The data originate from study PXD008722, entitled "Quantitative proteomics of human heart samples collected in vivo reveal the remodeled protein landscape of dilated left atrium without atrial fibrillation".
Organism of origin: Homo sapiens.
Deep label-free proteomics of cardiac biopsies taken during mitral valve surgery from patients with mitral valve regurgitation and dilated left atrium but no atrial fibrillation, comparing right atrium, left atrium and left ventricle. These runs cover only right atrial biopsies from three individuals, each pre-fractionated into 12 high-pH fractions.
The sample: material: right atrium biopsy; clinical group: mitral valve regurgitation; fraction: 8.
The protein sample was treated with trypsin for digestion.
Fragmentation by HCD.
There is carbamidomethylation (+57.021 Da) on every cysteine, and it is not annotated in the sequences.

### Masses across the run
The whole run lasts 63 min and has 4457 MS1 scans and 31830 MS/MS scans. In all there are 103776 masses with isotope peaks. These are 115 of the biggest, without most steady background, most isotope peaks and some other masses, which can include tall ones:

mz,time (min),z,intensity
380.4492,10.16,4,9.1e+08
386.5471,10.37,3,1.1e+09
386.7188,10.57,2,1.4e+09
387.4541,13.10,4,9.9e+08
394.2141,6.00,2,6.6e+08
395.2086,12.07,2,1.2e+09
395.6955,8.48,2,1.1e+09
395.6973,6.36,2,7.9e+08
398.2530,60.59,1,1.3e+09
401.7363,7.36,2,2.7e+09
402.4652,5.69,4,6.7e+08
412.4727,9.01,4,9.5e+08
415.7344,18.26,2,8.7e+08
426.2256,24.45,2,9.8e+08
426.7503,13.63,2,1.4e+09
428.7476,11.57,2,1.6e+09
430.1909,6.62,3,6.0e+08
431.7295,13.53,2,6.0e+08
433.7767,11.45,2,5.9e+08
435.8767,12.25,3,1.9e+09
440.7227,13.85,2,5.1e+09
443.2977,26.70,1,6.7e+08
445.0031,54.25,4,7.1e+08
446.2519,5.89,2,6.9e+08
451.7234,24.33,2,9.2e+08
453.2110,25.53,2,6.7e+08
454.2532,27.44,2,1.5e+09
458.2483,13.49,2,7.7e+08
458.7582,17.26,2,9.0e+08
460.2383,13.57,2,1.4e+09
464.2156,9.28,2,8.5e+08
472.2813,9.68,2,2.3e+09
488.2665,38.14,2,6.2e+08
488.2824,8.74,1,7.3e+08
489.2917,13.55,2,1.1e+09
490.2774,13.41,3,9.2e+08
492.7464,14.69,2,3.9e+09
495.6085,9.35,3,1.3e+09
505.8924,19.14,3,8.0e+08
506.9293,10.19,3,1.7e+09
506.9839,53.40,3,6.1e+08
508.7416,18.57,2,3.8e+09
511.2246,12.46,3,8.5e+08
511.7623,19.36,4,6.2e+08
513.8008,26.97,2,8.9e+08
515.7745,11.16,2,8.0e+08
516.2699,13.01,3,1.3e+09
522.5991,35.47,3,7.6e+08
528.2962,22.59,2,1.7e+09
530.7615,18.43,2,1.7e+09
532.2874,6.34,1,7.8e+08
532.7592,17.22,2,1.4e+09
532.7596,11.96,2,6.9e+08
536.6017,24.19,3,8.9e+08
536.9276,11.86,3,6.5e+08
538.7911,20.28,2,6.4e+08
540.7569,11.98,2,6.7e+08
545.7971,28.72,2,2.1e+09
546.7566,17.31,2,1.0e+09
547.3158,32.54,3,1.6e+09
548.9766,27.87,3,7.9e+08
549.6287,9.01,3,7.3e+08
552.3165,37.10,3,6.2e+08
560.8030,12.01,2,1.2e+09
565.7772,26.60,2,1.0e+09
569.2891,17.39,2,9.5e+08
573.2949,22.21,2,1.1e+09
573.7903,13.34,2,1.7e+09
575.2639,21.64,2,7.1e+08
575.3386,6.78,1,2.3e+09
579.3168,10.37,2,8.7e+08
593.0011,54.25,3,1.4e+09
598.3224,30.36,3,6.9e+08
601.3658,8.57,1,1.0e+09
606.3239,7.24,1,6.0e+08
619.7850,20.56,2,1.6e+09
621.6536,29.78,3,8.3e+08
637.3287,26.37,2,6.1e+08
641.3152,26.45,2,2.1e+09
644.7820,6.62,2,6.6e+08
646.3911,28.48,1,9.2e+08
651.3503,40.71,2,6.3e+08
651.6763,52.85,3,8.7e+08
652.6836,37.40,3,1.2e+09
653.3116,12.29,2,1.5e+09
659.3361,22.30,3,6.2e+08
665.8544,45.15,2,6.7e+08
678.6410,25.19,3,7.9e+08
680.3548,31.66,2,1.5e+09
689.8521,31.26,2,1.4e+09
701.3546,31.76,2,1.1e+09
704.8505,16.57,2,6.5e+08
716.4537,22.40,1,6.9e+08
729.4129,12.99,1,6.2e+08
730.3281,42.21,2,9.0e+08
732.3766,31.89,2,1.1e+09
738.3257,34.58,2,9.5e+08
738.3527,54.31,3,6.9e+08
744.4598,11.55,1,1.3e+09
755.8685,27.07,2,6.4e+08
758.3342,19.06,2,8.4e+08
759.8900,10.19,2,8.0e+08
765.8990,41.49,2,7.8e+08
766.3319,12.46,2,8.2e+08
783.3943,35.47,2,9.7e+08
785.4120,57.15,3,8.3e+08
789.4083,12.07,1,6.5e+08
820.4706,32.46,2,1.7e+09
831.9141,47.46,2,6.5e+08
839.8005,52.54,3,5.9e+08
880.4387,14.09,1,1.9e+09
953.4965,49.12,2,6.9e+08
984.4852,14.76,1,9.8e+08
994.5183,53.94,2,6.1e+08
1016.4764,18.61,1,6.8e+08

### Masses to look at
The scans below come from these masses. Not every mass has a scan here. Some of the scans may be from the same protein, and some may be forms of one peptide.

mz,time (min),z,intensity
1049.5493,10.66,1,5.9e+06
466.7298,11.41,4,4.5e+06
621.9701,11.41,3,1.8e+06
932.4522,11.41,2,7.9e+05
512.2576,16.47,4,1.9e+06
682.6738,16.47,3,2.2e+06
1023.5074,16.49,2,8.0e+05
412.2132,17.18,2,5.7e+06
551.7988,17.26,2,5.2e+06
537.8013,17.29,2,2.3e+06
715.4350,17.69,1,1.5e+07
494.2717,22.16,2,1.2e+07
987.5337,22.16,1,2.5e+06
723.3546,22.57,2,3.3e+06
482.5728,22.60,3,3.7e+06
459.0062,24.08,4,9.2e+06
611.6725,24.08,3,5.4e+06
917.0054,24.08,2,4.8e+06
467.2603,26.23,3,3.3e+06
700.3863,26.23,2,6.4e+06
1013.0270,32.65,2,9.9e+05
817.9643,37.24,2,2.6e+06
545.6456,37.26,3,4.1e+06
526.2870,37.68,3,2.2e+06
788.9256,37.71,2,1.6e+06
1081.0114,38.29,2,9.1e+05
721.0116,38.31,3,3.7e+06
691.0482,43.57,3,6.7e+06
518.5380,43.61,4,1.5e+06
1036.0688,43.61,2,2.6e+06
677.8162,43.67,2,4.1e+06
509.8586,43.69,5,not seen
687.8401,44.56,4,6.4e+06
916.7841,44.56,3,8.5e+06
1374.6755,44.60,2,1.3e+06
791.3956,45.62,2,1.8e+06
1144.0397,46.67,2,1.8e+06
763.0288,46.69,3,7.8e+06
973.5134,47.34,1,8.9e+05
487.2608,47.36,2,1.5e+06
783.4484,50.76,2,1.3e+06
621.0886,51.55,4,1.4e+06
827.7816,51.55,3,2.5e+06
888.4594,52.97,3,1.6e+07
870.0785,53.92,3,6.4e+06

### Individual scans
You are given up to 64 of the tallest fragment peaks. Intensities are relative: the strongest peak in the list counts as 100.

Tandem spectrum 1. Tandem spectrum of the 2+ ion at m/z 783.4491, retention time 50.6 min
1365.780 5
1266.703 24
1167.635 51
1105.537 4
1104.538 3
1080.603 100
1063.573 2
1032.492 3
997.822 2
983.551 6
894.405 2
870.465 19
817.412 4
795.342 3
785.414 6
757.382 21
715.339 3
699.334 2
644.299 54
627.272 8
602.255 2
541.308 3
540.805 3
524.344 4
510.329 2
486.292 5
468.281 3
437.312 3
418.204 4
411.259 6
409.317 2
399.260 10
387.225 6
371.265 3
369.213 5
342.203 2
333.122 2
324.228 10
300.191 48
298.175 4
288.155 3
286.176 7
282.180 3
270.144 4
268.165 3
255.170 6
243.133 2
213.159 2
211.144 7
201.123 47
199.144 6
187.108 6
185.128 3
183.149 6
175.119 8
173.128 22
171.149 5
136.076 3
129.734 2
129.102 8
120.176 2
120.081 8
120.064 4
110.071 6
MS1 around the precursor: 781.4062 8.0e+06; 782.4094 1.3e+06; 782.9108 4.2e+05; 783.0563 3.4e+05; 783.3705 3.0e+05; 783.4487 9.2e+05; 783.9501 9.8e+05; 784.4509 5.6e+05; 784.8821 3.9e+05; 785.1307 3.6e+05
Fragment annotation: internal-VV-CO (171.149); a(2) (173.128); y(1) (175.119); internal-PI-CO (183.149); internal-VS (187.108); internal-VV (199.144); b(2) (201.123); internal-PI (211.144); internal-IV (213.159); internal-VVS-H2O (268.165); b(3)-H2O (282.180); internal-VVS (286.176); internal-SPI (298.175); b(3) (300.191); internal-PIL (324.228); a(4) (371.265); b(4) (399.260); internal-SPIL (411.259); y(3) (418.204); internal-PILI (437.312); b(5)-H2O (468.281); b(5) (486.292); y(9)++ (540.805); y(9)++ iso1 (541.308); y(5)-NH3 (627.272); y(5) (644.299); y(6) (757.382); y(7) (870.465); y(8) (983.551); y(9)-NH3 (1063.573); y(9) (1080.603); y(10) (1167.635); y(11) (1266.703); y(12) (1365.780)
First choice: SIVVSPILIPENQ[+0.9840]R, moderate; alternatively SIVVSPILIPEN[+0.9840]QR, very low

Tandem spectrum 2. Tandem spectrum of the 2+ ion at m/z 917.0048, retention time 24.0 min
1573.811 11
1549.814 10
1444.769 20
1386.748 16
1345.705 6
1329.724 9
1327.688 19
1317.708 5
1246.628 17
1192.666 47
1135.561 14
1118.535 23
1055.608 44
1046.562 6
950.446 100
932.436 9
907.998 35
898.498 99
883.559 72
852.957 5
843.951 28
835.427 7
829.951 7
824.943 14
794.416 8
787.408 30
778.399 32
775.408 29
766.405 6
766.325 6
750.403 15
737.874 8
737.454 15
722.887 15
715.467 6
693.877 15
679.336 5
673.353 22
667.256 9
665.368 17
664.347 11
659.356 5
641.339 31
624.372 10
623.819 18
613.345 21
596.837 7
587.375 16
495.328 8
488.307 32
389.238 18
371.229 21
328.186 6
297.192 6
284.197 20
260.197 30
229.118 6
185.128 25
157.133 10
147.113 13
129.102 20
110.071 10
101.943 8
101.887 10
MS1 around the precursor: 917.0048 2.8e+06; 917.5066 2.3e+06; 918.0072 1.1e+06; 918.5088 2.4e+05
Fragment annotation: H immonium (110.071); y(1)-H2O (129.102); y(1) (147.113); a(2) (157.133); b(2) (185.128); internal-VE (229.118); y(2) (260.197); b(3) (284.197); internal-PAK (297.192); internal-VVE (328.186); y(3)-H2O (371.229); y(3) (389.238); y(4) (488.307); internal-PAKVV (495.328); y(5) (587.375); y(11)++ (596.837); a(6) (613.345); b(12)++ (623.819); internal-PAKVVE (624.372); b(6) (641.339); b(13)-H2O++ (664.347); y(12)++ (665.368); b(13)++ (673.353); y(13)++ (693.877); y(6) (715.467); b(14)++ (722.887); a(7) (750.403); y(14)-H2O++ (766.405); y(14)++ (775.408); b(7) (778.399); b(15)++ (787.408); y(15)++ (824.943); b(8) (835.427); b(16)++ (843.951); y(8) (883.559); precursor-H2O++ (907.998); b(9)-H2O (932.436); b(9) (950.446); y(10) (1055.608); b(11) (1118.535); y(11) (1192.666); b(12) (1246.628); a(13) (1317.708); b(13)-H2O (1327.688); y(12) (1329.724); b(13) (1345.705); y(13) (1386.748); b(14) (1444.769); y(14) (1549.814); b(15) (1573.811)
First choice: ALVYGHHGDPAKVVELK, very high

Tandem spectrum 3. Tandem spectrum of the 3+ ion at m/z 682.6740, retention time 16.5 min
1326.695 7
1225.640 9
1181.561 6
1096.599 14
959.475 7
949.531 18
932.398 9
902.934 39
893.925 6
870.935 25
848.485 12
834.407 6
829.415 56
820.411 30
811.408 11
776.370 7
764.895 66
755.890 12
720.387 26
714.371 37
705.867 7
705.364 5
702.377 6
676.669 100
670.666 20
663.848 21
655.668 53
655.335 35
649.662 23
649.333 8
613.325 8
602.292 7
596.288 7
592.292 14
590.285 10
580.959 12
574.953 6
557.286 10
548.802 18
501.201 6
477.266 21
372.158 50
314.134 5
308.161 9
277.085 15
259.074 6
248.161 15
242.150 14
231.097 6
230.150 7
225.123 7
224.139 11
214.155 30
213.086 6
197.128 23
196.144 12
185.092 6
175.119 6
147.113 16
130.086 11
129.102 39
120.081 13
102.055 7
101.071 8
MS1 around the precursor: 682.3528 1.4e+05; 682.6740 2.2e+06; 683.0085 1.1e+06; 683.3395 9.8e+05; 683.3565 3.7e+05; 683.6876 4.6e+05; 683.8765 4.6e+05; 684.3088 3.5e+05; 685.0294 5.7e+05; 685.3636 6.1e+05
Fragment annotation: a(1) (101.071); E immonium (102.055); F immonium (120.081); y(1)-H2O (129.102); y(1)-NH3 (130.086); y(1) (147.113); internal-ET-H2O (213.086); a(2) (214.155); b(2)-H2O (224.139); b(2)-NH3 (225.123); y(2)-H2O (230.150); internal-ET (231.097); b(2) (242.150); y(2) (248.161); internal-M[+15.9949]E-H2O (259.074); internal-M[+15.9949]E (277.085); b(3)-NH3 (372.158); y(4) (477.266); b(4)-NH3 (501.201); y(9)++ (548.802); y(5) (592.292); y(15)+++ (602.292); y(10)++ (613.325); y(11)-NH3++ (655.335); y(11)++ (663.848); precursor-H2O+++ (676.669); y(6)-H2O (702.377); y(12)-H2O++ (705.364); y(12)-H2O++ iso1 (705.867); y(12)++ (714.371); y(6) (720.387); y(13)-H2O++ (755.890); y(13)++ (764.895); b(13)-H2O++ (776.370); y(14)-H2O++ (820.411); y(14)++ (829.415); y(7) (848.485); y(15)-CH4SO++ (870.935); y(15)-H2O++ (893.925); y(15)++ (902.934); b(8)-H2O (932.398); y(8) (949.531); y(16)++ (959.475); y(9) (1096.599); y(10) (1225.640); y(11) (1326.695)
First choice: QLM[+15.9949]ETTTEFTKKDTQTK, very high

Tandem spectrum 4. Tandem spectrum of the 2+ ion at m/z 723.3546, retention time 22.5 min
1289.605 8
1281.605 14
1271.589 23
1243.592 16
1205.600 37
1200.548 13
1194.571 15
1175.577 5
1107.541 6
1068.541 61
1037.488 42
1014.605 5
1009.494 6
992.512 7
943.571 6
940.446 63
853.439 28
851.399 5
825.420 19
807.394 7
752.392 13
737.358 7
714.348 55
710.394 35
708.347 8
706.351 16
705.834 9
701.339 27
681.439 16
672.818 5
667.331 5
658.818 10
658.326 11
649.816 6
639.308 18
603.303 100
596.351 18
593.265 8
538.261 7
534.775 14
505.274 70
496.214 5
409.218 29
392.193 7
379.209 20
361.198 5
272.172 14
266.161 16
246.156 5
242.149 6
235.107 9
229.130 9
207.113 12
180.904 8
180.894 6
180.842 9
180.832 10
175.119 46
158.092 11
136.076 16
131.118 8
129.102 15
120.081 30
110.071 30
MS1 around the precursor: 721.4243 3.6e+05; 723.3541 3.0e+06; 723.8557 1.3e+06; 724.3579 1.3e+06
Fragment annotation: F immonium (120.081); Y immonium (136.076); y(1)-NH3 (158.092); y(1) (175.119); a(2) (207.113); y(2)-NH3 (229.130); b(2) (235.107); y(2) (246.156); y(3)-NH3 (392.193); y(3) (409.218); y(8)++ (505.274); y(4) (538.261); b(5) (593.265); y(5) (639.308); y(11)++ (649.816); precursor-H2O++ (714.348); y(6) (752.392); b(7) (807.394); y(7) (853.439); y(8)-NH3 (992.512); a(9) (1009.494); b(9) (1037.488); y(9)-NH3 (1107.541); y(10)-NH3 (1194.571); b(10) (1200.548); a(11) (1243.592); b(11) (1271.589); y(11)-NH3 (1281.605)
First choice: FSSDRTITEYAR, very high

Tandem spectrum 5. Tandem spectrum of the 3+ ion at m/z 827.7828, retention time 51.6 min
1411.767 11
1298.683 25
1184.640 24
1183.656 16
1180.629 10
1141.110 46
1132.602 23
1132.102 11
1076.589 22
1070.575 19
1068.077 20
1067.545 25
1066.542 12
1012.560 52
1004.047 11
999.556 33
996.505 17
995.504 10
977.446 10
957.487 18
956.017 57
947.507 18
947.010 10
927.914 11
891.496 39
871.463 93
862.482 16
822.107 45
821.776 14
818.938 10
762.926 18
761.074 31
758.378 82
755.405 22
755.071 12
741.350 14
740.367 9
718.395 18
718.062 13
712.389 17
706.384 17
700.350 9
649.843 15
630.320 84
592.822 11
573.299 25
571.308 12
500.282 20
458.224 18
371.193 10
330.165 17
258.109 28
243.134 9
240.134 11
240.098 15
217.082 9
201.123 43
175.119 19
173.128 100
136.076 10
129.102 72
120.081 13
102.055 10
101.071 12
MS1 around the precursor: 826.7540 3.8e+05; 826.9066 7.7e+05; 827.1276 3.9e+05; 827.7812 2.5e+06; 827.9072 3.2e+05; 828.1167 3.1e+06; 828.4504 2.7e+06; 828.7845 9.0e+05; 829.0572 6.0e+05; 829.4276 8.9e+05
Fragment annotation: Q immonium (101.071); E immonium (102.055); a(2) (173.128); y(1) (175.119); b(2) (201.123); internal-EQ-H2O (240.098); internal-IE (243.134); internal-EQ (258.109); b(3) (330.165); internal-IEQ (371.193); b(4) (458.224); y(9)++ (500.282); b(5) (571.308); y(5) (573.299); y(11)++ (592.822); y(6) (630.320); y(12)++ (649.843); b(6) (700.350); y(13)++ (706.384); y(19)+++ (718.062); y(19)+++ iso1 (718.395); y(7)-H2O (740.367); y(7)-NH3 (741.350); y(7) (758.378); y(20)+++ (761.074); y(14)++ (762.926); y(15)-NH3++ (818.938); precursor-H2O+++ (821.776); precursor-NH3+++ (822.107); b(15)++ (862.482); y(8) (871.463); y(16)++ (891.496); y(17)-H2O++ (947.010); y(17)-NH3++ (947.507); y(17)++ (956.017); b(8) (957.487); y(9) (999.556); y(18)-NH3++ (1004.047); y(18)++ (1012.560); b(19)++ (1068.077); b(9) (1070.575); y(19)++ (1076.589); y(20)-H2O++ (1132.102); y(20)-NH3++ (1132.602); y(20)++ (1141.110); b(10) (1183.656); y(11) (1184.640); y(12) (1298.683); y(13) (1411.767)
First choice: SIEQLEKELLNGQKLQGPETAR, very high

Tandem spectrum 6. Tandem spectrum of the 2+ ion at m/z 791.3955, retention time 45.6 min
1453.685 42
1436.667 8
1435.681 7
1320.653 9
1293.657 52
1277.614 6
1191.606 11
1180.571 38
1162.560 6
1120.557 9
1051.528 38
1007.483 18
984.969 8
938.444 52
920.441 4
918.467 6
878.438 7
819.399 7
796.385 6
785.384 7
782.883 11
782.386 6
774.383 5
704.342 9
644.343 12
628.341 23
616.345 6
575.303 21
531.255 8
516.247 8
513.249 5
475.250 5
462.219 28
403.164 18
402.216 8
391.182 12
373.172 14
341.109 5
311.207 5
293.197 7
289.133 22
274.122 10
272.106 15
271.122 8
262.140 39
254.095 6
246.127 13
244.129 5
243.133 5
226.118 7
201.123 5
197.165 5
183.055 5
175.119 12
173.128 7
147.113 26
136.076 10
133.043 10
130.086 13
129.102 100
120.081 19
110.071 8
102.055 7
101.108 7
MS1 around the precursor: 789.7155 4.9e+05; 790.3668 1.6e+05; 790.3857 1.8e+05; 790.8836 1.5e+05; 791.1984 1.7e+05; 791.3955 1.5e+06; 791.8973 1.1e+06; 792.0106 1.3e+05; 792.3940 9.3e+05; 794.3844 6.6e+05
Fragment annotation: a(1) (101.108); E immonium (102.055); F immonium (120.081); y(1)-H2O (129.102); y(1)-NH3 (130.086); C(cam) immonium (133.043); y(1) (147.113); internal-LE (243.133); y(2)-H2O (244.129); internal-CL-CO (246.127); y(2) (262.140); b(2)-H2O (271.122); b(2)-NH3 (272.106); internal-CL (274.122); b(2) (289.133); y(3)-H2O (373.172); y(3) (391.182); b(3) (402.216); internal-CLE (403.164); y(4) (462.219); b(4)-H2O (513.249); internal-CLEL (516.247); b(4) (531.255); y(5) (575.303); a(5) (616.345); b(5) (644.343); y(6) (704.342); b(6)-NH3 (774.383); precursor-H2O++ (782.386); precursor-NH3++ (782.883); b(7) (878.438); y(8)-H2O (920.441); y(8) (938.444); b(8) (1007.483); y(9) (1051.528); y(10)-H2O (1162.560); y(10) (1180.571); b(10) (1191.606); y(11) (1293.657); b(11) (1320.653); b(12) (1435.681); y(12)-NH3 (1436.667); y(12) (1453.685)
First choice: KCLELFSELAEDK, very high

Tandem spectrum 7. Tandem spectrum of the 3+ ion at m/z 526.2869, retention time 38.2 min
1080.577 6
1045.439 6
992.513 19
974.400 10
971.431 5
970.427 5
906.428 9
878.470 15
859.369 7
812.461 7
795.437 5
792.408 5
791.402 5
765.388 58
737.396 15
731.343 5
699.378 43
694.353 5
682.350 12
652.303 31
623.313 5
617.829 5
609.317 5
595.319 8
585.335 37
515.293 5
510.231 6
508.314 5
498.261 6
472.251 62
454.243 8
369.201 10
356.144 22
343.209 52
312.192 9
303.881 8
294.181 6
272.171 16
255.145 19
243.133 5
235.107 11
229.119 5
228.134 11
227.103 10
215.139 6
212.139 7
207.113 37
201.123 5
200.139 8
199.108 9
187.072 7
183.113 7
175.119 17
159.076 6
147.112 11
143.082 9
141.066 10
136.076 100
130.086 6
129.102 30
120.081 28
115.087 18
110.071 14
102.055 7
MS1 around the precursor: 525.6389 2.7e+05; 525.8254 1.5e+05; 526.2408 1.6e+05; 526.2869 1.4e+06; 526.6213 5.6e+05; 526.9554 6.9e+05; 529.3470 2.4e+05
Fragment annotation: E immonium (102.055); H immonium (110.071); a(2) (115.087); b(2) (143.082); y(1) (175.119); internal-LS-H2O (183.113); internal-LN-CO (200.139); internal-LS (201.123); internal-LE-CO (215.139); internal-LN (228.134); internal-LE (243.133); y(2)-NH3 (255.145); y(2) (272.171); y(3) (343.209); y(4)-H2O (454.243); y(4) (472.251); y(5) (585.335); b(12)-NH3++ (609.317); b(12)++ (617.829); b(7) (652.303); y(6)-NH3 (682.350); y(6) (699.378); a(8) (737.396); b(8) (765.388); y(7)-NH3 (795.437); y(7) (812.461); b(9) (878.470); b(10) (992.513)
First choice: AALSHDGILNLEAPR, very high

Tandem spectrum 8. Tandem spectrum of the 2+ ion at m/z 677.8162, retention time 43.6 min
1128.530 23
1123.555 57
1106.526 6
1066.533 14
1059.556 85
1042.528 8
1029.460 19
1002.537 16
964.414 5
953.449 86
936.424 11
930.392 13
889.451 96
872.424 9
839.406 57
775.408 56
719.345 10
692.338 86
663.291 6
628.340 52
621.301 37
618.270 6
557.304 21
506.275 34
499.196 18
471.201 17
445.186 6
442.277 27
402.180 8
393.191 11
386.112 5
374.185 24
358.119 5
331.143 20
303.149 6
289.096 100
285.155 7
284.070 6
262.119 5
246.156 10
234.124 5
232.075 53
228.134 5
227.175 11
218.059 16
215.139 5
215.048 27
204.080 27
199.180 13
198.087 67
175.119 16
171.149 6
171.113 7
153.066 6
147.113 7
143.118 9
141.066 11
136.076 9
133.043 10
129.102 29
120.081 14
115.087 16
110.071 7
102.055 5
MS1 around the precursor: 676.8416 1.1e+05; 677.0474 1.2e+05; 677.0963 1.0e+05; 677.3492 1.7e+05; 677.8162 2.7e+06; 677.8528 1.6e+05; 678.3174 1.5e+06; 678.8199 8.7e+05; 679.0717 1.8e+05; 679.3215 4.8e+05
Fragment annotation: F immonium (120.081); C(cam) immonium (133.043); internal-GL-CO (143.118); internal-GL (171.113); y(1) (175.119); a(2) (204.080); internal-CG (218.059); internal-LN (228.134); b(2) (232.075); internal-NF-CO (234.124); y(2) (246.156); internal-NF (262.119); internal-GLN (285.155); b(3) (289.096); internal-CGL (331.143); a(4) (374.185); y(3) (393.191); b(4) (402.180); y(4)-CH4SO (442.277); internal-CGLN (445.186); b(5)-NH3 (499.196); y(4) (506.275); y(5)-CH4SO (557.304); y(5) (621.301); y(6)-CH4SO (628.340); b(6) (663.291); y(6) (692.338); y(7)-CH4SO (775.408); y(7) (839.406); y(8)-CH4SO (889.451); y(8)-NH3 (936.424); y(8) (953.449); y(9)-CH4SO (1002.537); y(10)-CH4SO (1059.556); y(9) (1066.533); y(10)-NH3 (1106.526); y(10) (1123.555)
First choice: ACGLNFADLM[+15.9949]AR, very high

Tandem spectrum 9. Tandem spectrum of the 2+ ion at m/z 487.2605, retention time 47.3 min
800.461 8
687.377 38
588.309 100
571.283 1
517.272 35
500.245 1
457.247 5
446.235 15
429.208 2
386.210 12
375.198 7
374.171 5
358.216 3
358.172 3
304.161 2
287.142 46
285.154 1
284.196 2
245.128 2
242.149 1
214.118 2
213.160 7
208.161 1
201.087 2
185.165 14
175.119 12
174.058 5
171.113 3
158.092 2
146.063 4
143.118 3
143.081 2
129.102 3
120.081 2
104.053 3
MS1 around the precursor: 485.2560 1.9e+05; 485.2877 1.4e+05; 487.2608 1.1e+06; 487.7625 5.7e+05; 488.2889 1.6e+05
Fragment annotation: M immonium (104.053); internal-AA (143.081); internal-VA-CO (143.118); a(1) (146.063); y(1)-NH3 (158.092); internal-VA (171.113); b(1) (174.058); y(1) (175.119); internal-LV-CO (185.165); internal-AE (201.087); internal-LV (213.160); internal-AAA (214.118); internal-VAA (242.149); internal-LVA (284.196); internal-AAAA (285.154); b(2) (287.142); y(2) (304.161); y(3)-NH3 (358.172); a(3) (358.216); y(3) (375.198); b(3) (386.210); y(4)-NH3 (429.208); y(4) (446.235); b(4) (457.247); y(5)-NH3 (500.245); y(5) (517.272); y(6)-NH3 (571.283); y(6) (588.309); y(7) (687.377); y(8) (800.461)
First choice: [+42.0106]-MLVAAAAER, very high

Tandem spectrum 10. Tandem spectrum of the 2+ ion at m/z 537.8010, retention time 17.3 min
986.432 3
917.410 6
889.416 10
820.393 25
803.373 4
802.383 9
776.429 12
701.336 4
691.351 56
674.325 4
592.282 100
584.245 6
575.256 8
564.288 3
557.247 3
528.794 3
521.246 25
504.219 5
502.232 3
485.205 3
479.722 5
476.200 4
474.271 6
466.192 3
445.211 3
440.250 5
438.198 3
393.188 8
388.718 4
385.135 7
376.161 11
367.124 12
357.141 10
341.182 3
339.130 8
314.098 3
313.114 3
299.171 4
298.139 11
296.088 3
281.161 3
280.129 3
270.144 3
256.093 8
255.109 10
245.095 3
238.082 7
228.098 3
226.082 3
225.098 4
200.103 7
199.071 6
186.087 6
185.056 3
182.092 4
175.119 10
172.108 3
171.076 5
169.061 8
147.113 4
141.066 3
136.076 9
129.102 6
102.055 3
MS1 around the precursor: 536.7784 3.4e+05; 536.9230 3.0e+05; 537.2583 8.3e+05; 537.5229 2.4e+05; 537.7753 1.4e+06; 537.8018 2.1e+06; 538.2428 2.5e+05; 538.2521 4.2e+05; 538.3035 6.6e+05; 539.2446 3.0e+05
Fragment annotation: none made
First choice: none found

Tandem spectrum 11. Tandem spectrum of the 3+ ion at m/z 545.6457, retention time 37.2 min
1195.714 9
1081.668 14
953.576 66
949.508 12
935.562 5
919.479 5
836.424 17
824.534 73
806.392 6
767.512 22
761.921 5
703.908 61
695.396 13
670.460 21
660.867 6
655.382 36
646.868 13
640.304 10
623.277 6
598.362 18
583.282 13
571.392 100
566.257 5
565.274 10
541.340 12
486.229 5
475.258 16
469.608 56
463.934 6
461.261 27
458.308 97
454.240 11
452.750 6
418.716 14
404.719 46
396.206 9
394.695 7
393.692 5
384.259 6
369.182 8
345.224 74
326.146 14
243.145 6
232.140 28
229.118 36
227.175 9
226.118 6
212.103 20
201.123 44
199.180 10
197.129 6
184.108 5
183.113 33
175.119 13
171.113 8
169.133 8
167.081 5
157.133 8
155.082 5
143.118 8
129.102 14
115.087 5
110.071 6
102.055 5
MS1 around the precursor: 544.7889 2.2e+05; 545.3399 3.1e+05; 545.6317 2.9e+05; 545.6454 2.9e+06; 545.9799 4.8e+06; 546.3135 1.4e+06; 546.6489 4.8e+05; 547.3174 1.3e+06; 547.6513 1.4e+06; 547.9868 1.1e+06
Fragment annotation: E immonium (102.055); internal-LG-CO (143.118); internal-GP (155.082); internal-PV-CO (169.133); internal-LG (171.113); y(1) (175.119); internal-PN-CO (184.108); internal-PV (197.129); internal-LI-CO (199.180); a(2) (201.123); internal-PN (212.103); internal-LI (227.175); b(2) (229.118); y(2) (232.140); internal-NK (243.145); internal-PNN (326.146); y(3) (345.224); y(7)++ (384.259); internal-PNNK (454.240); y(4) (458.308); y(13)+++ (469.608); internal-NNKE (486.229); y(10)++ (541.340); y(5) (571.392); internal-PNNKE (583.282); y(11)++ (598.362); internal-PNNKEG (640.304); y(12)-NH3++ (646.868); y(12)++ (655.382); y(6) (670.460); y(13)-NH3++ (695.396); y(13)++ (703.908); y(7) (767.512); y(8) (824.534); y(9)-H2O (935.562); y(9) (953.576); y(10) (1081.668); y(11) (1195.714)
First choice: LDPNNKEGPVLILGR, very high

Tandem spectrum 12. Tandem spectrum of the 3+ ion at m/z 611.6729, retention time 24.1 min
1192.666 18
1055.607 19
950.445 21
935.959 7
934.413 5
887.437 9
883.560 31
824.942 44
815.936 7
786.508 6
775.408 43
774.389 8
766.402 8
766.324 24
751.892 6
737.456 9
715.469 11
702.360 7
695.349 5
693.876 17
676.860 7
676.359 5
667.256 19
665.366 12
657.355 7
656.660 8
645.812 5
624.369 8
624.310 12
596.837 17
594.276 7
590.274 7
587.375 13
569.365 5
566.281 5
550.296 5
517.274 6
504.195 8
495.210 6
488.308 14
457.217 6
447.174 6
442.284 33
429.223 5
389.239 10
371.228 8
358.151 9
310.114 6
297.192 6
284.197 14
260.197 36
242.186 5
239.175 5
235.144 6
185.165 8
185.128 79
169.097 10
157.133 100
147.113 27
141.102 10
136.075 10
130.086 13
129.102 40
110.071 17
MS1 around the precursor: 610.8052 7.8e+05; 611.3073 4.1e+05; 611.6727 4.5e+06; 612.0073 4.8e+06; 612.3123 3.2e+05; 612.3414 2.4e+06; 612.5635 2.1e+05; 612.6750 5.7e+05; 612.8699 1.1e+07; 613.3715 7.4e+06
The same neutral mass as scan 2, at another charge and at about the same time. Recurring here: scan 2's y(8), y(10), y(11), y(11)++, y(12)++, y(13)++, y(14)++ and y(15)++.
Fragment annotation: H immonium (110.071); y(1)-H2O (129.102); y(1)-NH3 (130.086); Y immonium (136.075); internal-PA-CO (141.102); y(1) (147.113); a(2) (157.133); internal-PA (169.097); b(2) (185.128); y(2)-H2O (242.186); y(2) (260.197); b(3) (284.197); internal-PAK (297.192); internal-HGD (310.114); internal-YGH (358.151); y(3)-H2O (371.228); y(3) (389.239); y(8)++ (442.284); internal-HHGD (447.174); internal-VYGH (457.217); y(4) (488.308); internal-YGHH (495.210); y(14)+++ (517.274); y(15)+++ (550.296); y(5)-H2O (569.365); y(5) (587.375); y(11)++ (596.837); internal-PAKVVE (624.369); y(12)++ (665.366); y(13)++ (693.876); y(6) (715.469); y(14)-H2O++ (766.402); y(14)++ (775.408); y(7) (786.508); y(15)-H2O++ (815.936); y(15)++ (824.942); y(8) (883.560); b(9) (950.445); y(10) (1055.607); y(11) (1192.666)
First choice: ALVYGHHGDPAKVVELK, very high

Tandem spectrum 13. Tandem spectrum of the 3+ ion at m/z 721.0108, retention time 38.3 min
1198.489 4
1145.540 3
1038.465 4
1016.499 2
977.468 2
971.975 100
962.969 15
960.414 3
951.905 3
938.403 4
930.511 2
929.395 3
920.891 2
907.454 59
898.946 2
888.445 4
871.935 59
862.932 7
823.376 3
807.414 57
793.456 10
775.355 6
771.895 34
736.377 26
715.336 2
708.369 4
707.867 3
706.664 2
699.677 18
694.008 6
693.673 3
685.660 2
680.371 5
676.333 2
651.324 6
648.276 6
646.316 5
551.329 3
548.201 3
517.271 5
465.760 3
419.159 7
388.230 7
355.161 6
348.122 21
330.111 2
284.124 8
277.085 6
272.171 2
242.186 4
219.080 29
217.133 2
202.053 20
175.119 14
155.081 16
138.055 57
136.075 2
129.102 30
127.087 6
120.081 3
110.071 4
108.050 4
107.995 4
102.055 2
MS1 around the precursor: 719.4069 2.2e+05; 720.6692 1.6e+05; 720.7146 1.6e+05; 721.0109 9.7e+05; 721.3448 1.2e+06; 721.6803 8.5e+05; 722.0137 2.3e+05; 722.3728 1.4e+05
Fragment annotation: E immonium (102.055); b(2)-CH4SO (155.081); y(1) (175.119); b(2) (219.080); internal-M[+15.9949]E (277.085); b(3)-CH4SO (284.124); b(3)-H2O (330.111); b(3) (348.122); b(4)-CH4SO (355.161); y(4) (388.230); b(4) (419.159); y(5) (517.271); b(5) (548.201); y(6) (646.316); y(11)++ (651.324); precursor-CH4SO+++ (699.677); y(12)++ (707.867); y(12)++ iso1 (708.369); precursor-NH3+++ (715.336); y(13)++ (736.377); y(14)++ (771.895); y(7) (775.355); y(15)++ (807.414); y(16)-H2O++ (862.932); y(16)++ (871.935); y(8) (888.445); y(17)-NH3++ (898.946); y(17)++ (907.454); y(18)-H2O++ (962.969); y(18)++ (971.975)
First choice: AM[+15.9949]EAEAAGLREQLEEEAAAR, very high

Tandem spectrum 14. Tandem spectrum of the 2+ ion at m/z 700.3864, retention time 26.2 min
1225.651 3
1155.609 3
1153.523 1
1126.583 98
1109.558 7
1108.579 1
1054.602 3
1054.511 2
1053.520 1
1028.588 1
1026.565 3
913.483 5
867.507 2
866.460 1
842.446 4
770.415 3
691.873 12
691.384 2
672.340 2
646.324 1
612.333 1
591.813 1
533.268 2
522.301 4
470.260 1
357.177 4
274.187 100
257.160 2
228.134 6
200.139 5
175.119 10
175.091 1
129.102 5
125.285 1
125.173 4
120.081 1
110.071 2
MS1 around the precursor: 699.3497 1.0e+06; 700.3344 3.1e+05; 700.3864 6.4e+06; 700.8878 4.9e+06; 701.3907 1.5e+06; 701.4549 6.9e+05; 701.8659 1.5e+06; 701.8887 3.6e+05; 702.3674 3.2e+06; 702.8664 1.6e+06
Fragment annotation: y(1) (175.119); a(2) (200.139); b(2) (228.134); y(2)-NH3 (257.160); y(2) (274.187); b(3) (357.177); b(4) (470.260); y(10)++ (522.301); y(5) (533.268); b(6) (612.333); y(6)-NH3 (672.340); precursor-H2O++ (691.384); precursor-NH3++ (691.873); y(8)-NH3 (842.446); b(8) (867.507); y(9)-NH3 (913.483); y(10)-NH3 (1026.565); b(11)-H2O (1108.579); b(11)-NH3 (1109.558); b(11) (1126.583); y(11)-NH3 (1155.609); b(12) (1225.651)
First choice: NLELAAVRGSDVR, very high

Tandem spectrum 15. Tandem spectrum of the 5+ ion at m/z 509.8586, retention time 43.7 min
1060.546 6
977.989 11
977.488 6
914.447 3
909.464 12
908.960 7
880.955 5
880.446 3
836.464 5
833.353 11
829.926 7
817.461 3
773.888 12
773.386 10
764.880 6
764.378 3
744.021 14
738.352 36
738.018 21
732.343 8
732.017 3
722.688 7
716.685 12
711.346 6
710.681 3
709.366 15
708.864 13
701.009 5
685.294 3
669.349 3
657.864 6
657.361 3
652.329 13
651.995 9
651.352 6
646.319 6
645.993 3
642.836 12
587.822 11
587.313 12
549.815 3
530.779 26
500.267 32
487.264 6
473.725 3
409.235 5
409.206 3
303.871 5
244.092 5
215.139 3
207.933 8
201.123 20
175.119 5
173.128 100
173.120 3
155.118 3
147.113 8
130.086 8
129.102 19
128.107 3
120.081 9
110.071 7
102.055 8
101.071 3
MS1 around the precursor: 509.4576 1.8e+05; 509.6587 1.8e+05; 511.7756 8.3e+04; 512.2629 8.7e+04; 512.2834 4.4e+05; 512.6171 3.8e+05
Fragment annotation: Q immonium (101.071); E immonium (102.055); H immonium (110.071); y(1)-H2O (129.102); y(1)-NH3 (130.086); y(1) (147.113); a(2) (173.128); b(2) (201.123); internal-TL (215.139); internal-DQ (244.092); y(7)++ (487.264); y(8)++ (530.779); y(10)-NH3++ (642.836); y(10)++ (651.352); y(16)+++ (651.995); y(16)+++ iso1 (652.329); y(17)+++ (701.009); y(11)++ (708.864); y(11)++ iso1 (709.366); y(18)+++ (744.021); y(12)-H2O++ (764.378); y(12)-H2O++ iso1 (764.880); y(12)++ (773.386); y(12)++ iso1 (773.888); y(13)++ (829.926); y(6) (836.464); y(14)++ (880.446); y(14)++ iso1 (880.955); y(15)++ (908.960); y(15)++ iso1 (909.464); y(16)++ (977.488); y(16)++ iso1 (977.989); y(8) (1060.546)
First choice: ISIEM[+15.9949]HGTLEDQLSHLRQYEK selected as M+2, very high

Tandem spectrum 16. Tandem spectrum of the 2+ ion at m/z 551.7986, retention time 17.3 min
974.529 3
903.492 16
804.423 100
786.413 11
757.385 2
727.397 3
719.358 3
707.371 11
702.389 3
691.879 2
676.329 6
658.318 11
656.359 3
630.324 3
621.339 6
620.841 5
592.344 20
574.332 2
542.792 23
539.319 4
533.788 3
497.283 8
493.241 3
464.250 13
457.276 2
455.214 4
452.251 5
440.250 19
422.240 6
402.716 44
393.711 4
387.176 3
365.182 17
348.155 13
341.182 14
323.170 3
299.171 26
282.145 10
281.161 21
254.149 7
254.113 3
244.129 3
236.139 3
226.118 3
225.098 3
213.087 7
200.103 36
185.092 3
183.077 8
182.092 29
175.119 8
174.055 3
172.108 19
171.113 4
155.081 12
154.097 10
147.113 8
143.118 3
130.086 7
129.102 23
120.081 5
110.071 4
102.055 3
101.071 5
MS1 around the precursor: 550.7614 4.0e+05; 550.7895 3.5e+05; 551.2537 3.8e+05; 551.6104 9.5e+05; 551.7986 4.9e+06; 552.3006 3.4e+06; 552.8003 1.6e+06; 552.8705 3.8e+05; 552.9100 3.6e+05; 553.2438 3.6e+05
Fragment annotation: a(1) (101.071); y(1)-H2O (129.102); y(1)-NH3 (130.086); internal-AV-CO (143.118); y(1) (147.113); internal-AV (171.113); a(2) (172.108); b(2)-H2O (182.092); b(2)-NH3 (183.077); internal-PD-CO (185.092); b(2) (200.103); internal-PD (213.087); internal-DK (244.129); b(3)-H2O (281.161); b(3)-NH3 (282.145); b(3) (299.171); internal-PDK (341.182); y(2)-NH3 (348.155); y(2) (365.182); y(6)-H2O++ (393.711); y(6)++ (402.716); internal-VPDK (440.250); y(7)++ (452.251); y(3) (464.250); b(5)-H2O (493.241); precursor-H2O++ (542.792); y(4)-H2O (574.332); y(4) (592.344); b(6)-H2O (621.339); internal-PDKVW[+31.9898] (658.318); y(5) (707.371); y(6)-H2O (786.413); y(6) (804.423); y(7) (903.492); y(8) (974.529)
First choice: QAVPDKVW[+31.9898]K, high

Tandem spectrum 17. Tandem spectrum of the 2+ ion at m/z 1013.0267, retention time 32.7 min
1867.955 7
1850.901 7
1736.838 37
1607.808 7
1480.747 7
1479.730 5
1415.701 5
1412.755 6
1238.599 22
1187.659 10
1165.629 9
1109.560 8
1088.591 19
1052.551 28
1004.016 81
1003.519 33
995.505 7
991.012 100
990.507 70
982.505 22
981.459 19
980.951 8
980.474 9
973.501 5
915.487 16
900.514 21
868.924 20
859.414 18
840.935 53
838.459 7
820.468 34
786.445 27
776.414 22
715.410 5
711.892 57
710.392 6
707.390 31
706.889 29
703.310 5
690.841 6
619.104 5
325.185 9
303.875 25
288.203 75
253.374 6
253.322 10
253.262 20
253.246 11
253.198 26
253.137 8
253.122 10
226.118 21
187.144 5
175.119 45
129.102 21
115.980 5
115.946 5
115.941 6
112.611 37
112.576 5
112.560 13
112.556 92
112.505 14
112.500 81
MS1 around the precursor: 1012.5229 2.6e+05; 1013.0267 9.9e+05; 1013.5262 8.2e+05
Fragment annotation: y(1) (175.119); a(2) (187.144); y(2) (288.203); b(12)++ (690.841); b(6) (703.310); y(12)++ (711.892); y(6) (715.410); y(13)++ (776.414); y(7) (786.445); y(14)++ (840.935); b(7) (859.414); b(15)++ (868.924); y(8) (915.487); precursor-H2O++ (1003.519); precursor-NH3++ (1004.016); y(9) (1052.551); b(9) (1109.560); y(10) (1165.629); b(10) (1238.599); b(13) (1479.730); b(14) (1607.808); b(15) (1736.838)
First choice: TLEEETRIHEAAVQELR selected as M+1, very high

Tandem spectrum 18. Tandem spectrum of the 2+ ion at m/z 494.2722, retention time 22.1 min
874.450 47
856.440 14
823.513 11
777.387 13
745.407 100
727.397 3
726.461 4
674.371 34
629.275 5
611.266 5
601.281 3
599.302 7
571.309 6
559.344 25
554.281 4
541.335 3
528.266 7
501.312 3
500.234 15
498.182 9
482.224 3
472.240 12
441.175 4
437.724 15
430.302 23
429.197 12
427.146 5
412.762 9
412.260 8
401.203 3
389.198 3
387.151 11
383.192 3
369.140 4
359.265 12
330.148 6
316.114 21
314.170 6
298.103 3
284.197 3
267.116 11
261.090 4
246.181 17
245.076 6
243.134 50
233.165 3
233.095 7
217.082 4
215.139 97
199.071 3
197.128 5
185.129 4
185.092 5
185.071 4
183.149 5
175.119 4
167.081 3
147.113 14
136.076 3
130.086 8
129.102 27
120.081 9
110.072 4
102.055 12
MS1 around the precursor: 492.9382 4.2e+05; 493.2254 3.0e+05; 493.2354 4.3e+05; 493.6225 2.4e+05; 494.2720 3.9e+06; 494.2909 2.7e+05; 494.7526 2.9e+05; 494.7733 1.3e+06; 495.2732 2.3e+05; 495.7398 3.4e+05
Fragment annotation: E immonium (102.055); y(1)-H2O (129.102); y(1)-NH3 (130.086); y(1) (147.113); internal-AL (185.129); a(2) (215.139); internal-N[+0.9840]E-CO (217.082); b(2) (243.134); internal-N[+0.9840]E (245.076); y(2) (246.181); internal-ALV (284.197); internal-EAN[+0.9840]-H2O (298.103); b(3) (314.170); internal-EAN[+0.9840] (316.114); y(3) (359.265); internal-AN[+0.9840]EA (387.151); a(4) (401.203); b(4) (429.197); y(4) (430.302); y(8)++ (437.724); y(5)-H2O (541.335); y(5) (559.344); a(6) (601.281); b(6)-H2O (611.266); b(6) (629.275); y(6) (674.371); y(7)-H2O (727.397); y(7) (745.407); y(8)-H2O (856.440); y(8) (874.450)
First choice: IEAN[+0.9840]EALVK, very high

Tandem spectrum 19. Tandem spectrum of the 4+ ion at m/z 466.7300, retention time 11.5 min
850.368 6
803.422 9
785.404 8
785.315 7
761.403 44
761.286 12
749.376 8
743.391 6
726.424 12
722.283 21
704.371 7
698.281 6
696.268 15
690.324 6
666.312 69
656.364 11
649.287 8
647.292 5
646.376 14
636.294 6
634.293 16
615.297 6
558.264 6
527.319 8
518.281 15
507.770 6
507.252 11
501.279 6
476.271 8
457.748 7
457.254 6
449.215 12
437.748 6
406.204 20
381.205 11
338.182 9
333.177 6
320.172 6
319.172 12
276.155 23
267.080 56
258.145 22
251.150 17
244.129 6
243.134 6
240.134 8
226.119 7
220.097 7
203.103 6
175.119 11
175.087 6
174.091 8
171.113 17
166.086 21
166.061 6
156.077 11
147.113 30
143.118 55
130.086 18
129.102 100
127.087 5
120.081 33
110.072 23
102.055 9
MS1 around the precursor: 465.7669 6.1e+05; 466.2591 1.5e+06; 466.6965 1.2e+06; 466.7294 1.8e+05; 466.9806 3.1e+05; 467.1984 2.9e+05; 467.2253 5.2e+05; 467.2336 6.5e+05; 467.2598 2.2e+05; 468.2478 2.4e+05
Fragment annotation: E immonium (102.055); H immonium (110.072); F immonium (120.081); y(1) (175.119); y(3) (319.172); y(4) (406.204); y(12)+++ (449.215); y(5) (507.252); y(9)++ (507.770); b(10)++ (558.264); b(6) (634.293); y(6) (636.294); y(7) (749.376); b(8) (850.368)
First choice: SRAFGDSEHKLETSSGR, very high

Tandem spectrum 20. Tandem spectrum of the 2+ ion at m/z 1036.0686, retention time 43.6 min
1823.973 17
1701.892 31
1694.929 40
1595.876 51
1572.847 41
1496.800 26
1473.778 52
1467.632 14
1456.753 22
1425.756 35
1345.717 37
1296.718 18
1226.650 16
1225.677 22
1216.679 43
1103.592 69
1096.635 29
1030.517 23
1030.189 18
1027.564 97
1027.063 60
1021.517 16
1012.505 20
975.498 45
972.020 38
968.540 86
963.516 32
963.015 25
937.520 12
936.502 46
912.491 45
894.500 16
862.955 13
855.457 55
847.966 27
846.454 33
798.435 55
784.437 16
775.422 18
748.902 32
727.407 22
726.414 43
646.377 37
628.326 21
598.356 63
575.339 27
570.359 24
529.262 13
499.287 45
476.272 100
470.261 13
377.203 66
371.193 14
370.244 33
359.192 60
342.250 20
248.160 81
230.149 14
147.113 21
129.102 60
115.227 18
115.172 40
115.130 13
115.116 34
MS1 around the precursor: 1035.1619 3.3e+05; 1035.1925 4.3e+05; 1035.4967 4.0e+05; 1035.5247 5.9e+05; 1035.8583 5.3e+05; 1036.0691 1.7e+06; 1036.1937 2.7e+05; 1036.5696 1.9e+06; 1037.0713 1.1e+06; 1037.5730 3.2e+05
Fragment annotation: y(1)-H2O (129.102); y(1) (147.113); y(2)-H2O (230.149); y(2) (248.160); a(4) (342.250); y(3)-H2O (359.192); b(4) (370.244); internal-QEI (371.193); y(3) (377.203); internal-IEVQ (470.261); y(4) (476.272); b(5) (499.287); a(6) (570.359); y(5) (575.339); b(6) (598.356); y(6) (646.377); b(7) (726.414); b(14)++ (748.902); y(7) (775.422); b(15)++ (798.435); y(8) (846.454); b(16)++ (847.966); b(8) (855.457); b(17)++ (912.491); y(17)++ (936.502); b(18)++ (963.015); b(18)++ iso1 (963.516); b(9) (968.540); y(18)++ (972.020); y(9) (975.498); precursor-H2O++ (1027.063); precursor-H2O++ iso1 (1027.564); b(10) (1096.635); y(10) (1103.592); y(11) (1216.679); b(11) (1225.677); b(12) (1296.718); y(12) (1345.717); b(13) (1425.756); y(13)-NH3 (1456.753); y(13) (1473.778); b(14) (1496.800); y(14) (1572.847); b(15) (1595.876); b(16) (1694.929); y(15) (1701.892); b(17) (1823.973)
First choice: KAGIEVQEIKEAEAVVETK, very high

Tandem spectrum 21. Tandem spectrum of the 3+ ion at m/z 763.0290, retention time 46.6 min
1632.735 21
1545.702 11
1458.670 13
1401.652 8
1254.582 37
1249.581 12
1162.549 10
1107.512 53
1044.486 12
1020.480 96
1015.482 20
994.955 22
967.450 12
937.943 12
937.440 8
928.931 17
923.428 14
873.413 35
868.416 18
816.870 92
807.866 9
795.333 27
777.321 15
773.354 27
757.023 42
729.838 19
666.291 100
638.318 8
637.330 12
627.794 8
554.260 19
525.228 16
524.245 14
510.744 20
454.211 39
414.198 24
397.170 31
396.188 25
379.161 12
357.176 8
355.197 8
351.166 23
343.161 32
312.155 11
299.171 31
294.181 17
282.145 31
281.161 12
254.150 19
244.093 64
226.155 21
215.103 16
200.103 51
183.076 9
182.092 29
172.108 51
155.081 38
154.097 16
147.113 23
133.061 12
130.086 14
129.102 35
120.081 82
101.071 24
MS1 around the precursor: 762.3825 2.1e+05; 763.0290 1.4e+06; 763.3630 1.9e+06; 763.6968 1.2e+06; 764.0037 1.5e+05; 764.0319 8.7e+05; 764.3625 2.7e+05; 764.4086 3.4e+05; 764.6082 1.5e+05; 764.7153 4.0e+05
Fragment annotation: a(1) (101.071); F immonium (120.081); y(1)-H2O (129.102); y(1)-NH3 (130.086); y(1) (147.113); a(2) (172.108); b(2)-H2O (182.092); b(2)-NH3 (183.076); b(2) (200.103); internal-VD (215.103); internal-PK (226.155); internal-DQ (244.093); b(3)-H2O (281.161); b(3)-NH3 (282.145); y(2) (294.181); b(3) (299.171); internal-VDQ (343.161); internal-PKE (355.197); internal-DQI (357.176); internal-SSGF (379.161); b(4)-H2O (396.188); b(4)-NH3 (397.170); b(4) (414.198); y(3) (454.211); y(8)++ (510.744); b(5)-H2O (524.245); b(5)-NH3 (525.228); y(9)++ (554.260); y(10)++ (627.794); b(6)-H2O (637.330); b(6)-NH3 (638.318); y(5) (666.291); y(12)++ (729.838); precursor-H2O+++ (757.023); y(13)++ (773.354); y(6)-H2O (777.321); y(6) (795.333); y(14)-H2O++ (807.866); y(14)++ (816.870); b(9)-H2O (868.416); y(15)++ (873.413); y(7) (923.428); y(16)-NH3++ (928.931); y(16)++ (937.440); y(16)++ iso1 (937.943); y(17)++ (994.955); b(10)-H2O (1015.482); y(8) (1020.480); y(18)++ (1044.486); y(9) (1107.512); b(11)-H2O (1162.549); b(12)-H2O (1249.581); y(10) (1254.582); y(11) (1401.652); y(12) (1458.670); y(13) (1545.702); y(14) (1632.735)
First choice: QAVDQISSGFFSPKEPDCFK, very high

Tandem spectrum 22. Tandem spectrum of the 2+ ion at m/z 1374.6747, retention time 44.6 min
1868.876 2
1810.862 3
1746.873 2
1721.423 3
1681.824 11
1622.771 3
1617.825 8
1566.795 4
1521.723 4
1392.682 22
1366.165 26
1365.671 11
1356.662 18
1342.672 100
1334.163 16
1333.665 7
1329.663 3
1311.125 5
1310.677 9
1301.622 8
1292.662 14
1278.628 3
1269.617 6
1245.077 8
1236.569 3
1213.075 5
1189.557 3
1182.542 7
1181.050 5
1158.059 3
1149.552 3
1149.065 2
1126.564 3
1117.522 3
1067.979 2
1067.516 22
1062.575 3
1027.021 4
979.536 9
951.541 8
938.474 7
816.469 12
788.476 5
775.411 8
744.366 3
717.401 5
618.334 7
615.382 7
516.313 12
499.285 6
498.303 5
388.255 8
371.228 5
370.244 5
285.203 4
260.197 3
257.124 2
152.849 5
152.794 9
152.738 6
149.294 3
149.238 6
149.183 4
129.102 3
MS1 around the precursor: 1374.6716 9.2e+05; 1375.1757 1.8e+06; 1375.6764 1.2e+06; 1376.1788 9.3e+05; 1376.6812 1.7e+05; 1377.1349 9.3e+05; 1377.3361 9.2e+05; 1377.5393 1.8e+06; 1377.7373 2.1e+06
Fragment annotation: y(1)-H2O (129.102); internal-QQ (257.124); y(2) (260.197); b(2) (285.203); y(3)-H2O (370.244); y(3)-NH3 (371.228); y(3) (388.255); y(4)-H2O (498.303); y(4)-NH3 (499.285); y(4) (516.313); y(5) (615.382); b(5) (618.334); b(6) (717.401); y(6) (775.411); a(7) (788.476); b(7) (816.469); y(7) (938.474); a(8) (951.541); b(8) (979.536); b(9)-CH4SO (1062.575); y(8) (1067.516); b(9) (1126.564); b(19)++ (1181.050); y(9) (1182.542); b(20)-NH3++ (1236.569); b(20)++ (1245.077); b(11)-CH4SO (1292.662); b(21)++ (1301.622); precursor-CH4SO++ (1342.672); b(11) (1356.662); precursor-H2O++ (1365.671); precursor-NH3++ (1366.165); y(11) (1392.682); y(12) (1521.723); b(13) (1566.795); b(14)-CH4SO (1617.825); y(13) (1622.771); b(14) (1681.824); b(15)-CH4SO (1746.873); b(15) (1810.862); y(15)-CH4SO (1868.876)
First choice: KRGFEVVYM[+15.9949]TEPIDEYCVQQLK, very high

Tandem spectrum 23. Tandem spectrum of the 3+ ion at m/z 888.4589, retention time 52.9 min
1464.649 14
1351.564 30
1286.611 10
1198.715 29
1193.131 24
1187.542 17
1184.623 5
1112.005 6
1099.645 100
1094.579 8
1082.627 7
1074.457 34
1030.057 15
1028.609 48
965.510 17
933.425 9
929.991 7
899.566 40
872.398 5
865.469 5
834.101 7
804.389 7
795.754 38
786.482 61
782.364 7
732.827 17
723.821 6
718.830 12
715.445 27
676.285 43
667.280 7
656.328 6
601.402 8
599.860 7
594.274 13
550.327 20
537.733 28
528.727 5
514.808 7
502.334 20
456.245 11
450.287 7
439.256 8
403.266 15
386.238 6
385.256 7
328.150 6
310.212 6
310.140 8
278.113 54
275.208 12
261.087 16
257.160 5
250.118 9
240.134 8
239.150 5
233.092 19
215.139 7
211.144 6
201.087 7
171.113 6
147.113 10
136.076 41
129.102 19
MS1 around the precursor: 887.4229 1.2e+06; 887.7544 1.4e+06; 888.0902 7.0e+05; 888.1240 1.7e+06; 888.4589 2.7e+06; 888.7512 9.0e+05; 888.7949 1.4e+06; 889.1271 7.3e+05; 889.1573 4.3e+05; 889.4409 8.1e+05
Fragment annotation: y(1)-H2O (129.102); Y immonium (136.076); y(1) (147.113); internal-VA (171.113); internal-AE (201.087); a(2) (250.118); internal-QK (257.160); b(2)-NH3 (261.087); y(2) (275.208); b(2) (278.113); internal-PTE-H2O (310.140); internal-PTE (328.150); y(3)-H2O (385.256); y(3)-NH3 (386.238); y(3) (403.266); y(8)++ (450.287); internal-PTEK (456.245); y(4) (502.334); y(9)++ (514.808); y(10)++ (550.327); y(11)++ (599.860); y(5) (601.402); internal-PTEKAE (656.328); b(12)-H2O++ (667.280); b(12)++ (676.285); y(6) (715.445); b(13)-H2O++ (723.821); b(13)++ (732.827); b(14)++ (782.364); y(7) (786.482); y(22)+++ (795.754); b(7) (804.389); y(16)++ (865.469); y(8) (899.566); y(17)++ (929.991); b(8) (933.425); y(18)++ (965.510); y(9) (1028.609); y(10)-NH3 (1082.627); y(10) (1099.645); y(22)-NH3++ (1184.623); y(22)++ (1193.131); y(11) (1198.715); b(12) (1351.564); b(13) (1464.649)
First choice: YNPTEKAESESDLVAEIANVVQKK selected as M+1, very high

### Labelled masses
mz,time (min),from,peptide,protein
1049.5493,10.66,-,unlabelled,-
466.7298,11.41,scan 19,SRAFGDSEHKLETSSGR,PAM
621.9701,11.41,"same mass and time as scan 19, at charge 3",SRAFGDSEHKLETSSGR,PAM
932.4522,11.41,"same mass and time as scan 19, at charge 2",SRAFGDSEHKLETSSGR,PAM
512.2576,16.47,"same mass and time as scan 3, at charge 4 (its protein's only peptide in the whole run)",QLM[+15.9949]ETTTEFTKKDTQTK,CCDC90B (rests on one peptide)
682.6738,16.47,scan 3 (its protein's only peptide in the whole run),QLM[+15.9949]ETTTEFTKKDTQTK,CCDC90B (rests on one peptide)
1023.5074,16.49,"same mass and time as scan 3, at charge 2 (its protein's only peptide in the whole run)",QLM[+15.9949]ETTTEFTKKDTQTK,CCDC90B (rests on one peptide)
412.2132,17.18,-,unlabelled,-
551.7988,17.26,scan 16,QAVPDKVW[+31.9898]K,CDH13
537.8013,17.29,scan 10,unlabelled,-
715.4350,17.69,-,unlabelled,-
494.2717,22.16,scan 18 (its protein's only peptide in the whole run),IEAN[+0.9840]EALVK,ATP5F1D (rests on one peptide)
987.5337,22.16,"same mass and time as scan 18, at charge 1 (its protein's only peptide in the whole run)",IEAN[+0.9840]EALVK,ATP5F1D (rests on one peptide)
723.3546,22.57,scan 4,FSSDRTITEYAR,PYGB
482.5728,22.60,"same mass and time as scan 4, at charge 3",FSSDRTITEYAR,PYGB
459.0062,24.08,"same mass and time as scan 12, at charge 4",ALVYGHHGDPAKVVELK,MECR
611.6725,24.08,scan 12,ALVYGHHGDPAKVVELK,MECR
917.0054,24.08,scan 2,ALVYGHHGDPAKVVELK,MECR
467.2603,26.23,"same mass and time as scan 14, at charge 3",NLELAAVRGSDVR,MECR
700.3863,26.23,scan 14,NLELAAVRGSDVR,MECR
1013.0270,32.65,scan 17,TLEEETRIHEAAVQELR selected as M+1,MYH14
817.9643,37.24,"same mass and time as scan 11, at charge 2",LDPNNKEGPVLILGR,PAM
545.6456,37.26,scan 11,LDPNNKEGPVLILGR,PAM
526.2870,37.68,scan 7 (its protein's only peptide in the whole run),AALSHDGILNLEAPR,HSPB2 (rests on one peptide)
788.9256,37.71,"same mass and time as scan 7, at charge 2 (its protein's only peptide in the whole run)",AALSHDGILNLEAPR,HSPB2 (rests on one peptide)
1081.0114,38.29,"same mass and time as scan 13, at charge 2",AM[+15.9949]EAEAAGLREQLEEEAAAR,MYH14
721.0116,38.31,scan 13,AM[+15.9949]EAEAAGLREQLEEEAAAR,MYH14
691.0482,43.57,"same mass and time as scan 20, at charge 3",KAGIEVQEIKEAEAVVETK,PAM
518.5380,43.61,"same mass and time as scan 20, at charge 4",KAGIEVQEIKEAEAVVETK,PAM
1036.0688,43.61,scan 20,KAGIEVQEIKEAEAVVETK,PAM
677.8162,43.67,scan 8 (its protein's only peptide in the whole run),ACGLNFADLM[+15.9949]AR,VAT1 (rests on one peptide)
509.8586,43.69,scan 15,ISIEM[+15.9949]HGTLEDQLSHLRQYEK selected as M+2,ACTN1
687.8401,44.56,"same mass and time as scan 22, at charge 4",KRGFEVVYM[+15.9949]TEPIDEYCVQQLK,HSP90AB1
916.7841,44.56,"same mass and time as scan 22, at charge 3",KRGFEVVYM[+15.9949]TEPIDEYCVQQLK,HSP90AB1
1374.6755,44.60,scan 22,KRGFEVVYM[+15.9949]TEPIDEYCVQQLK,HSP90AB1
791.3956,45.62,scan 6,KCLELFSELAEDK,HSP90AB1
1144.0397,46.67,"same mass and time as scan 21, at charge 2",QAVDQISSGFFSPKEPDCFK,PYGB
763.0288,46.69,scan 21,QAVDQISSGFFSPKEPDCFK,PYGB
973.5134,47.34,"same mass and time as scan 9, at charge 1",[+42.0106]-MLVAAAAER,METTL26
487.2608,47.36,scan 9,[+42.0106]-MLVAAAAER,METTL26
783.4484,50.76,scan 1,SIVVSPILIPENQ[+0.9840]R (site uncertain),CDH13
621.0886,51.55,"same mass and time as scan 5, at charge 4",SIEQLEKELLNGQKLQGPETAR,GPD1
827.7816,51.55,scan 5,SIEQLEKELLNGQKLQGPETAR,GPD1
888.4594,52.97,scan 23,YNPTEKAESESDLVAEIANVVQKK selected as M+1,PAM
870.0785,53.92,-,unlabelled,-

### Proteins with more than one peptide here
- Scans 1 and 16: 2 peptides of Cadherin-13 (CDH13, P55290). These scans cover residues 139-152 and 625-633 of its 713 residues.
- Scans 2, 12 and 14: 2 peptides of Enoyl-[acyl-carrier-protein] reductase, mitochondrial (MECR, Q9BV79). These scans cover residues 45-74 of its 373 residues.
- Scans 4 and 21: 2 peptides of Glycogen phosphorylase, brain form (PYGB, P11216). These scans cover residues 741-760 and 812-823 of its 843 residues.
- Scans 6 and 22: 2 peptides of Heat shock protein HSP 90-beta (HSP90AB1, P08238). These scans cover residues 411-423 and 505-526 of its 724 residues.
- Scans 11, 19, 20 and 23: 4 peptides of Peptidyl-glycine alpha-amidating monooxygenase (PAM, P19021). These scans cover residues 410-433, 605-619, 819-837 and 892-908 of its 973 residues.
- Scans 13 and 17: 2 peptides of Myosin-14 (MYH14, Q7Z406). These scans cover residues 1199-1215 and 1357-1376 of its 1995 residues.